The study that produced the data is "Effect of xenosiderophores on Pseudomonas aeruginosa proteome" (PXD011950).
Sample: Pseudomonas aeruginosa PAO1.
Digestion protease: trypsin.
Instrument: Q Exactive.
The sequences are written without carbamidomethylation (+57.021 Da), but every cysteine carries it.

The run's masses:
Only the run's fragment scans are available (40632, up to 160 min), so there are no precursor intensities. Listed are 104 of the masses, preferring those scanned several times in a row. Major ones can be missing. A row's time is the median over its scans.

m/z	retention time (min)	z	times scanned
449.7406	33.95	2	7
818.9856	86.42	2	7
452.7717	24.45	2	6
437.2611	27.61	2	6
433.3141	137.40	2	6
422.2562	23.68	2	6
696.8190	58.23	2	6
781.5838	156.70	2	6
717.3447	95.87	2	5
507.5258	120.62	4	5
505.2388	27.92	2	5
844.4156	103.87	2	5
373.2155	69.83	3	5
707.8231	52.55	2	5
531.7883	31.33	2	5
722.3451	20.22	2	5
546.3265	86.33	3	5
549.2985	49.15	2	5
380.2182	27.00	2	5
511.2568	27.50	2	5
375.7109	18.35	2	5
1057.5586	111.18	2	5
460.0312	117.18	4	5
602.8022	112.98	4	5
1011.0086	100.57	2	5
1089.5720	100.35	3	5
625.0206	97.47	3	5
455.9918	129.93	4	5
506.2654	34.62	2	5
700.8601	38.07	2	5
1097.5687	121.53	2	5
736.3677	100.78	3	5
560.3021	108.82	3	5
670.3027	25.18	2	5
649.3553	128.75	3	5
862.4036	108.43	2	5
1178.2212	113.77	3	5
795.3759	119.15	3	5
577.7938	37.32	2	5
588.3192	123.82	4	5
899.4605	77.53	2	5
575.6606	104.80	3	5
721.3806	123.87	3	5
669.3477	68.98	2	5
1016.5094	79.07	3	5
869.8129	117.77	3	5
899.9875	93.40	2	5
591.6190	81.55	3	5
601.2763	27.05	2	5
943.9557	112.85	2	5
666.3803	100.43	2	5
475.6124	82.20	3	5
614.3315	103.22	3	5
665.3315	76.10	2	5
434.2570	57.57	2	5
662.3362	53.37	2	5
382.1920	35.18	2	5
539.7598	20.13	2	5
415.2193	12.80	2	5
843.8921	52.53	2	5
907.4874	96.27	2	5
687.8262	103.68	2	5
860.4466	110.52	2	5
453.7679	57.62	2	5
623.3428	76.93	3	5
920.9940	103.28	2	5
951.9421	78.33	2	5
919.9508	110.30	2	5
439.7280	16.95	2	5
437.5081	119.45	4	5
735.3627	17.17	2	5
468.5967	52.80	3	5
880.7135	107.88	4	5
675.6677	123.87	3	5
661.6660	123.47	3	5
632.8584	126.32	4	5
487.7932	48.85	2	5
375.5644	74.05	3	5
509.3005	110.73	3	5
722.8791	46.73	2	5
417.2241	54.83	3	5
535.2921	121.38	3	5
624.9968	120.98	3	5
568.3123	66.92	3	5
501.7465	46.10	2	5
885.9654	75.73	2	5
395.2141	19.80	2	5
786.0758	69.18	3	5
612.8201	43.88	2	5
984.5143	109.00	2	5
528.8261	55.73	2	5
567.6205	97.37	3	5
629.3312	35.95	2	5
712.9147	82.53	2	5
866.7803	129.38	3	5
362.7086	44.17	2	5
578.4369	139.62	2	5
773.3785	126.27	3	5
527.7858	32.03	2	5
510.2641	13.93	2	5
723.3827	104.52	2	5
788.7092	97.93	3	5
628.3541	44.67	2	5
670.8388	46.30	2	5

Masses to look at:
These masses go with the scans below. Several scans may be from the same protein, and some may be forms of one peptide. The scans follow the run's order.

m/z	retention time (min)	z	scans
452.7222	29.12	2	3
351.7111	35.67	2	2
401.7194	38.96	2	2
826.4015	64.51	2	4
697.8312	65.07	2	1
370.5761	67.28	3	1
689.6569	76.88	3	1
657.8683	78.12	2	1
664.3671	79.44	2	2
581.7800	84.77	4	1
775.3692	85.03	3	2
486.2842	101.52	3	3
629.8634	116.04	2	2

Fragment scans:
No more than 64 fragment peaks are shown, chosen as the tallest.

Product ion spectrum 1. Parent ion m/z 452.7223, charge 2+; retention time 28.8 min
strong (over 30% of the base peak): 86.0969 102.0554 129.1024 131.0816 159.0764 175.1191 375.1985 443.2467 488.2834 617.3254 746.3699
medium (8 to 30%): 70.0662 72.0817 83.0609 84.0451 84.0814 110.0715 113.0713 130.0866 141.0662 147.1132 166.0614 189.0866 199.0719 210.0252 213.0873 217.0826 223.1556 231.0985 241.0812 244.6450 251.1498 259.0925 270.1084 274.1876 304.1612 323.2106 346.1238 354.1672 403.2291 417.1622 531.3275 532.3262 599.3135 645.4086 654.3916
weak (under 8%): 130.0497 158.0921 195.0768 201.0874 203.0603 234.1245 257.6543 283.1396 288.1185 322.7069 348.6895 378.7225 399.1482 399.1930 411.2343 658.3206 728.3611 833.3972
Possible identities:
- ASEEIAER [0.99]
Fragment assignments:
  375.1985 y3
  86.0969 Imm-L/I
  488.2834 y4
  617.3254 y5
  175.1191 y1
  131.0816 a2
  102.0554 Imm-E
  159.0764 b2
  746.3699 y6
  270.1084 b3-H2O
  259.0925 internal-EE
  141.0662 b2-H2O
  217.0826 internal-SE
  304.1612 y2
  189.0866 internal-SE-CO
  241.0812 internal-EE-H2O
  84.0451 Imm-E-H2O
  231.0985 internal-EE-CO
  199.0719 internal-SE-H2O
  417.1622 b4
  599.3135 y5-H2O
  346.1238 internal-SEE
  244.6450 y4²⁺
  288.1185 b3
  833.3972 y7
  728.3611 y6-H2O
  399.1482 b4-H2O
  201.0874 internal-AE
  158.0921 y1-NH3

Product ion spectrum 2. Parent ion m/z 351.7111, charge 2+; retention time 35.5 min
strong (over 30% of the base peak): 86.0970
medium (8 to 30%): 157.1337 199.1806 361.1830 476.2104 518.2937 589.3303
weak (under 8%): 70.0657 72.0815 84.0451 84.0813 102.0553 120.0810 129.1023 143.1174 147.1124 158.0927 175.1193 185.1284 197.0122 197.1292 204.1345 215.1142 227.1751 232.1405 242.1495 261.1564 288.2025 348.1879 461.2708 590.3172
Possible identities:
- LAGLSGGK [0.99]
Fragment assignments:
  86.0970 Imm-L/I
  157.1337 a2
  518.2937 y6
  589.3303 y7
  185.1284 b2
  348.1879 y4
  261.1564 y3
  129.1023 y1-H2O
  204.1345 y2
  84.0813 Imm-K-NH3
  147.1124 y1
  242.1495 b3
  461.2708 y5

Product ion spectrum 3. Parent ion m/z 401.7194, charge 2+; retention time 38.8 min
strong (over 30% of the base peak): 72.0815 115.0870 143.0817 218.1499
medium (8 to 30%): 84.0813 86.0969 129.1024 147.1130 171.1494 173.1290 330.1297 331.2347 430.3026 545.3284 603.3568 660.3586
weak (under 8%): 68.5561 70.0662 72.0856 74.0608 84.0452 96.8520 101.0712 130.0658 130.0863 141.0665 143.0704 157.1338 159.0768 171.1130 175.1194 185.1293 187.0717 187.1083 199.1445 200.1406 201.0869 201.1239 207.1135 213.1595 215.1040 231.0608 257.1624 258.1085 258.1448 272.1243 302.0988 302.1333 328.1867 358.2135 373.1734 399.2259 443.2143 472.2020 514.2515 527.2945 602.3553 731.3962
Possible identities:
- AADDVLAK [0.99]
Fragment assignments:
  115.0870 a2
  143.0817 b2
  72.0815 Imm-V
  218.1499 y2
  660.3586 y6
  331.2347 y3
  330.1297 internal-DDV
  129.1024 y1-H2O
  147.1130 y1
  86.0969 Imm-L/I
  430.3026 y4
  545.3284 y5
  84.0813 Imm-K-NH3
  443.2143 internal-DDVL
  130.0863 y1-NH3
  731.3962 y7
  187.0717 internal-AD
  200.1406 y2-H2O
  302.0988 internal-ADD
  328.1867 internal-DVL
  159.0768 internal-AD-CO
  258.1085 b3
  231.0608 internal-DD
  215.1040 internal-DV
  201.1239 y2-NH3
  472.2020 b5
  185.1293 internal-LA
  399.2259 internal-DVLA
  157.1338 internal-LA-CO
  213.1595 internal-VL
  187.1083 internal-DV-CO

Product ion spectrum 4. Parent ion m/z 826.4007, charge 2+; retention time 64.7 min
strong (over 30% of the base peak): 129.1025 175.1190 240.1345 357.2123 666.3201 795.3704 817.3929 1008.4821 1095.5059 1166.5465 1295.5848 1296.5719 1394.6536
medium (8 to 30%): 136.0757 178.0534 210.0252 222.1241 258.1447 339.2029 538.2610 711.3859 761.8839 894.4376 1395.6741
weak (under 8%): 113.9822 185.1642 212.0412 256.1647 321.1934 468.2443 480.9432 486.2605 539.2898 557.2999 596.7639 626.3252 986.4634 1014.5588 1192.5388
Possible identities:
- EKVEASNVEGATFDR [0.99]
Fragment assignments:
  1295.5848 y12
  1095.5059 y10
  240.1345 b2-H2O
  1166.5465 y11
  1394.6536 y13
  357.2123 b3
  817.3929 prec-H2O²⁺
  795.3704 y7
  666.3201 y6
  175.1190 y1
  1008.4821 y9
  894.4376 y8
  339.2029 b3-H2O
  761.8839 y14²⁺
  538.2610 y4
  258.1447 b2
  986.4634 b9
  626.3252 b6-H2O
  557.2999 b5
  486.2605 b4
  539.2898 b5-H2O
  468.2443 b4-H2O

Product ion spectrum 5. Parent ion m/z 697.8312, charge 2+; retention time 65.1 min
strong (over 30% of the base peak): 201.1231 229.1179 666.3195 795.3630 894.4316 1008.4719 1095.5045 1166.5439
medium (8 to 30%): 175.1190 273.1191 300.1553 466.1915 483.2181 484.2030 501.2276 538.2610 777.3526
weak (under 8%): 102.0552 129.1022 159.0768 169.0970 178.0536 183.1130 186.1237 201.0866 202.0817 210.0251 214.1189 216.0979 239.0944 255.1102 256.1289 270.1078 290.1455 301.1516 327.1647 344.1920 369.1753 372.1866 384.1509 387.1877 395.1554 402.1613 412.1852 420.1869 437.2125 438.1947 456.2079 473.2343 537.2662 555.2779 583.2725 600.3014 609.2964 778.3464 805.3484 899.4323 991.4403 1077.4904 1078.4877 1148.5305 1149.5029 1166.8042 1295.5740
Compared with scan 4, the neutral mass is about 257.14 Da lighter. Recurring here: scan 4's y4, y6, y7, y8, y9, y10, y11 and y12. Moved by the same mass: scan 4's b4 to 229.1179 (b2 here), b5 to 300.1553 (b3 here).
Possible identities:
- VEASNVEGATFDR [0.99]
Fragment assignments:
  795.3630 y7
  229.1179 b2
  666.3195 y6
  1166.5439 y11
  201.1231 a2
  1095.5045 y10
  894.4316 y8
  1008.4719 y9
  175.1190 y1
  300.1553 b3
  538.2610 y4
  501.2276 b5
  484.2030 b5-NH3
  273.1191 y2-NH3
  777.3526 y7-H2O
  483.2181 b5-H2O
  609.2964 y5
  437.2125 y3
  102.0552 Imm-E
  1295.5740 y12
  1149.5029 y11-NH3
  202.0817 internal-SN
  600.3014 b6
  372.1866 internal-ASNV
  301.1516 internal-SNV
  387.1877 b4
  583.2725 b6-NH3
  290.1455 y2
  186.1237 internal-NV-CO
  402.1613 internal-EASN
  369.1753 b4-H2O
  201.0866 internal-EA
  1078.4877 y10-NH3
  1148.5305 y11-H2O
  991.4403 y9-NH3
  159.0768 internal-AS
  473.2343 a5
  214.1189 internal-NV
  1077.4904 y10-H2O
  420.1869 y3-NH3

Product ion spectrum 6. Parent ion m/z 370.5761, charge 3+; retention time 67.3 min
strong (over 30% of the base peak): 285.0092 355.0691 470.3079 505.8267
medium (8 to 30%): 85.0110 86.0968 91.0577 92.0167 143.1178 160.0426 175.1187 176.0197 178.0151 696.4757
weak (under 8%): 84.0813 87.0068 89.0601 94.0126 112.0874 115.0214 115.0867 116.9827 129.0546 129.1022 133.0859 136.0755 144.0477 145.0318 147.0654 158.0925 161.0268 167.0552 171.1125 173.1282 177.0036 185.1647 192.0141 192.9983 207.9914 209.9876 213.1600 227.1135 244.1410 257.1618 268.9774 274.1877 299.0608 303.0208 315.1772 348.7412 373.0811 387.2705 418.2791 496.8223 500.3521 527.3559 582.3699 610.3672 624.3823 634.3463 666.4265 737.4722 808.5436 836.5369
Possible identities:
- VASRPVLLVR [0.99]
Fragment assignments:
  505.8267 y9²⁺
  470.3079 y8²⁺
  143.1178 a2
  175.1187 y1
  696.4757 y6
  86.0968 Imm-L/I
  171.1125 b2
  496.8223 y9-H2O²⁺
  387.2705 y3
  315.1772 internal-ASR
  500.3521 y4
  185.1647 internal-VL-CO
  274.1877 y2
  836.5369 b8
  348.7412 y6²⁺
  244.1410 internal-SR
  112.0874 Imm-R-NH3
  808.5436 a8
  158.0925 y1-NH3
  257.1618 y2-NH3
  418.2791 y7-NH3²⁺
  610.3672 b6
  582.3699 a6
  213.1600 internal-VL

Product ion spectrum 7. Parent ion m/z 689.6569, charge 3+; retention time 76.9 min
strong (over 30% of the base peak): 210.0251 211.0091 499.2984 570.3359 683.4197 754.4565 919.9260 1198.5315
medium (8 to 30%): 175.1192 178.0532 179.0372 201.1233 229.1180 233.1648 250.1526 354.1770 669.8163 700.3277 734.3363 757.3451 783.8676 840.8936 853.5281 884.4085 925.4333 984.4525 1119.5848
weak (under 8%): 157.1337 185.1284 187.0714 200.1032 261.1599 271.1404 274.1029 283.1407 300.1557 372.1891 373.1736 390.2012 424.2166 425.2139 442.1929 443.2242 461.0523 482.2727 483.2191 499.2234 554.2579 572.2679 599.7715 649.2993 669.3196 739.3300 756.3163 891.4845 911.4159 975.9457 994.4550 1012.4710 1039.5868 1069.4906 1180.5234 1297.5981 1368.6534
Compared with scan 5, this peptide measures about 672.30 Da heavier. Recurring here: scan 5's b2, b3 and y1.
Possible identities:
- VEASNVEGATFDRVCQER [0.99]
Fragment assignments:
  919.9260 y16²⁺
  201.1233 a2
  734.3363 y12²⁺
  229.1180 b2
  884.4085 y15²⁺
  669.8163 y11²⁺
  840.8936 y14²⁺
  783.8676 y13²⁺
  984.4525 y17²⁺
  175.1192 y1
  372.1891 internal-ASNV
  424.2166 y6²⁺
  300.1557 b3
  911.4159 y16-NH3²⁺
  483.2191 b5-H2O

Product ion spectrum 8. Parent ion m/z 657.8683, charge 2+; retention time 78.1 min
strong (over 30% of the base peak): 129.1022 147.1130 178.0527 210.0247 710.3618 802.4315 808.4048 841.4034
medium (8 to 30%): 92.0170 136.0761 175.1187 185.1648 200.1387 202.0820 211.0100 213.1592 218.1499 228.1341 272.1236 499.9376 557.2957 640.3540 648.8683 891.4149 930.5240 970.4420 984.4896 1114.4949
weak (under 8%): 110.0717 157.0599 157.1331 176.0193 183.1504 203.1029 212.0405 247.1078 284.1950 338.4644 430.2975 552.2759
Relative to scan 3, this peptide measures about 512.30 Da heavier. Recurring here: scan 3's y1, y2 and y4. Moved by the same mass: that scan's b5 to 984.4896 (b10 here).
Possible identities:
- EAALKAADDVLAK [0.99]
Fragment assignments:
  129.1022 y1-H2O
  802.4315 y8
  147.1130 y1
  272.1236 b3
  200.1387 y2-H2O
  218.1499 y2
  648.8683 prec-H2O²⁺
  930.5240 y9
  984.4896 b10
  430.2975 y4

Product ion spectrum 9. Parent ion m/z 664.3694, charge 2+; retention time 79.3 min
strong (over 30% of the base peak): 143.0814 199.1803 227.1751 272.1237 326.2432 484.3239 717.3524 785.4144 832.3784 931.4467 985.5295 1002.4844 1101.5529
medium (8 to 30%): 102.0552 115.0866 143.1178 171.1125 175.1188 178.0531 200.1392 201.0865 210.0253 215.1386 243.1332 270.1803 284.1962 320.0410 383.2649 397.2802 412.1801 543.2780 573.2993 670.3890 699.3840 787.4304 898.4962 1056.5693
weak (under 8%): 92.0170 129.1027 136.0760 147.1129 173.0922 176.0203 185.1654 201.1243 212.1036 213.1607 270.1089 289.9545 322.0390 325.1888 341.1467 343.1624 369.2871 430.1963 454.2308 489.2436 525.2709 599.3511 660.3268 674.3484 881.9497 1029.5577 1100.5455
Possible identities:
- ILVAVDGSPVSDR [0.90]
Fragment assignments:
  227.1751 b2
  832.3784 y8
  1002.4844 y10
  199.1803 a2
  931.4467 y9
  717.3524 y7
  1101.5529 y11
  272.1237 internal-VDG
  326.2432 b3
  175.1188 y1
  573.2993 y5
  397.2802 b4
  171.1125 internal-VA
  284.1962 internal-LVA
  143.1178 internal-VA-CO
  270.1803 internal-VAV
  383.2649 internal-LVAV
  660.3268 y6
  369.2871 a4
  343.1624 internal-AVDG
  213.1607 internal-LV
  185.1654 internal-LV-CO

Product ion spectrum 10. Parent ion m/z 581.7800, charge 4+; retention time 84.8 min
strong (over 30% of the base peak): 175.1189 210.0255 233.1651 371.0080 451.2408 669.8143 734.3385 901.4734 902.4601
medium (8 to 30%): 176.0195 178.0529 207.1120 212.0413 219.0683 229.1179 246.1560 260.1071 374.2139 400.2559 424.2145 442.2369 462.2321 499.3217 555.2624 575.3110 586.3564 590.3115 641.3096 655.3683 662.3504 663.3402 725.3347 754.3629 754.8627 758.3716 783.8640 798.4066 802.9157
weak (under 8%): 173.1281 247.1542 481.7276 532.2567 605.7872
Relative to scan 7, the neutral mass is about 257.14 Da heavier. Shared peaks include that scan's y1, y6²⁺, y11²⁺, y12²⁺ and y13²⁺.
Possible identities:
- EKVEASNVEGATFDRVCQER [0.90]
Fragment assignments:
  669.8143 y11²⁺
  734.3385 y12²⁺
  175.1189 y1
  725.3347 y12-H2O²⁺
  424.2145 y6²⁺
  758.3716 b7
  555.2624 y8²⁺
  641.3096 y10²⁺
  783.8640 y13²⁺
  605.7872 y9²⁺
  481.7276 y7²⁺

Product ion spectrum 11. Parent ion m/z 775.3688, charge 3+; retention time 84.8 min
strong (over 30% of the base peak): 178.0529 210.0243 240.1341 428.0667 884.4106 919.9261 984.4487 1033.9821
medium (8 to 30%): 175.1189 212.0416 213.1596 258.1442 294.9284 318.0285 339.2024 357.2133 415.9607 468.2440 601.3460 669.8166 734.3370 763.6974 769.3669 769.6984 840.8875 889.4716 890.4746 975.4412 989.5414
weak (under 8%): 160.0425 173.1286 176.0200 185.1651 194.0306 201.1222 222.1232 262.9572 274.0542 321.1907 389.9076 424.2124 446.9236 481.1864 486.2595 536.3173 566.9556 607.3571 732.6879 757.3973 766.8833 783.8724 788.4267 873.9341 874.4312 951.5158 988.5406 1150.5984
Same neutral mass as scan 10, in a different charge state and at about the same time. Shared peaks include that scan's y1, y6²⁺, y11²⁺, y12²⁺ and y13²⁺.
Possible identities:
- EKVEASNVEGATFDRVCQER [0.99]
Fragment assignments:
  1033.9821 y18²⁺
  984.4487 y17²⁺
  919.9261 y16²⁺
  240.1341 b2-H2O
  884.4106 y15²⁺
  357.2133 b3
  769.6984 prec-NH3³⁺
  840.8875 y14²⁺
  769.3669 prec-H2O³⁺
  339.2024 b3-H2O
  975.4412 y17-H2O²⁺
  175.1189 y1
  669.8166 y11²⁺
  734.3370 y12²⁺
  258.1442 b2
  468.2440 b4-H2O
  424.2124 y6²⁺
  783.8724 y13²⁺
  486.2595 b4

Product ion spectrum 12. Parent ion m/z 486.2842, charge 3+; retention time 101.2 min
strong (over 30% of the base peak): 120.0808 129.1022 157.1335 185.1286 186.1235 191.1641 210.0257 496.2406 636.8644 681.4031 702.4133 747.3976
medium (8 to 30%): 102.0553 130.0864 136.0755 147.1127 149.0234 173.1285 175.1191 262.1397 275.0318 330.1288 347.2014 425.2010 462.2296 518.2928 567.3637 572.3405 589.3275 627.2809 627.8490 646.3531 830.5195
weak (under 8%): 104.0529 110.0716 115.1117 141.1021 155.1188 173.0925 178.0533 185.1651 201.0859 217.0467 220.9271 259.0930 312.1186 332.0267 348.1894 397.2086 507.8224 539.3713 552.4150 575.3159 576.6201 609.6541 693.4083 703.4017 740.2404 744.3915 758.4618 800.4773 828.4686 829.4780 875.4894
Compared with scan 2, this peptide measures about 754.42 Da heavier. The peaks in common include scan 2's y1, y4, y6 and y7.
Possible identities:
- ALEEAIKLAGLSGGK [0.99]
Fragment assignments:
  129.1022 y1-H2O
  157.1335 a2
  496.2406 b5-H2O
  636.8644 y13²⁺
  185.1286 b2
  702.4133 y8
  186.1235 y2-H2O
  589.3275 y7
  830.5195 y9
  147.1127 y1
  627.8490 y13-H2O²⁺
  330.1288 internal-EEA
  518.2928 y6
  572.3405 y12²⁺
  130.0864 y1-NH3
  102.0553 Imm-E
  425.2010 b4-H2O
  348.1894 y4
  312.1186 internal-EEA-H2O
  693.4083 y14²⁺
  507.8224 y11²⁺

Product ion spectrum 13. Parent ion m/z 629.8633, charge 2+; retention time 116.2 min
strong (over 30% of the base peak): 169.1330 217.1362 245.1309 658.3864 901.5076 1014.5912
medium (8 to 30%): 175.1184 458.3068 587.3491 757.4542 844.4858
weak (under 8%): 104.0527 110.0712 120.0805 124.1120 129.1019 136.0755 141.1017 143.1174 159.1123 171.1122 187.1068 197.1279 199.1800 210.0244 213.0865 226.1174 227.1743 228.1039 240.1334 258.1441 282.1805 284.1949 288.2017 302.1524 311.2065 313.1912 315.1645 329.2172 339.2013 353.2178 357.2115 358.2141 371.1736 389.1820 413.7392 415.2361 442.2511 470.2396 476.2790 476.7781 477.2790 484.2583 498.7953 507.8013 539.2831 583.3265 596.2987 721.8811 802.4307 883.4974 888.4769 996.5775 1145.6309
Possible identities:
- LMLGSVAEGLIR [0.99]
Fragment assignments:
  217.1362 a2
  901.5076 y9
  1014.5912 y10
  245.1309 b2
  658.3864 y6
  844.4858 y8
  757.4542 y7
  458.3068 y4
  587.3491 y5
  175.1184 y1
  258.1441 internal-LGS
  1145.6309 y11
  171.1122 internal-LG
  996.5775 y10-H2O
  883.4974 y9-H2O
  240.1334 internal-LGS-H2O
  104.0527 Imm-M
  302.1524 internal-MLG
  288.2017 y2
  358.2141 b3
  498.7953 y10-H2O²⁺
  159.1123 internal-SV-CO
  413.7392 y8-H2O²⁺
  484.2583 b5-H2O
  143.1174 internal-LG-CO
  389.1820 internal-MLGS
  187.1068 internal-SV
  284.1949 internal-GLI
  357.2115 internal-LGSV
  415.2361 b4
  507.8013 y10²⁺
  315.1645 internal-GSVA
  583.3265 b6-H2O
  227.1743 internal-LI
  199.1800 internal-LI-CO
  442.2511 y9-H2O²⁺

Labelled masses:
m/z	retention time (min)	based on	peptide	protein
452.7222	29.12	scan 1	ASEEIAER	UspA domain-containing protein (Q9HYT5)
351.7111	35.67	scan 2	LAGLSGGK	UspA domain-containing protein (Q9HYT5)
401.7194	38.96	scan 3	AADDVLAK	UspA domain-containing protein (Q9HYT5)
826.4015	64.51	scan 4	EKVEASNVEGATFDR	UspA domain-containing protein (Q9HYT5)
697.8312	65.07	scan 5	VEASNVEGATFDR	UspA domain-containing protein (Q9HYT5)
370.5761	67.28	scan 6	VASRPVLLVR	UspA domain-containing protein (Q9HYT5)
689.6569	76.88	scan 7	VEASNVEGATFDRVCQER	UspA domain-containing protein (Q9HYT5)
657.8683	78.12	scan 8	EAALKAADDVLAK	UspA domain-containing protein (Q9HYT5)
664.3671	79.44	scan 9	ILVAVDGSPVSDR	UspA domain-containing protein (Q9HYT5)
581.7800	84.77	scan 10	EKVEASNVEGATFDRVCQER	UspA domain-containing protein (Q9HYT5)
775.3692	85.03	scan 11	EKVEASNVEGATFDRVCQER	UspA domain-containing protein (Q9HYT5)
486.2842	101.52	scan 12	ALEEAIKLAGLSGGK	UspA domain-containing protein (Q9HYT5)
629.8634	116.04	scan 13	LMLGSVAEGLIR	UspA domain-containing protein (Q9HYT5)

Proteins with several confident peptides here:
- Scans 1, 2, 3, 4, 5, 6, 7, 8, 9, 10, 11, 12 and 13: 12 peptides of UspA domain-containing protein (PA3309, Q9HYT5). These scans cover residues 5-32, 60-72, 75-102 and 128-149 of its 151 residues.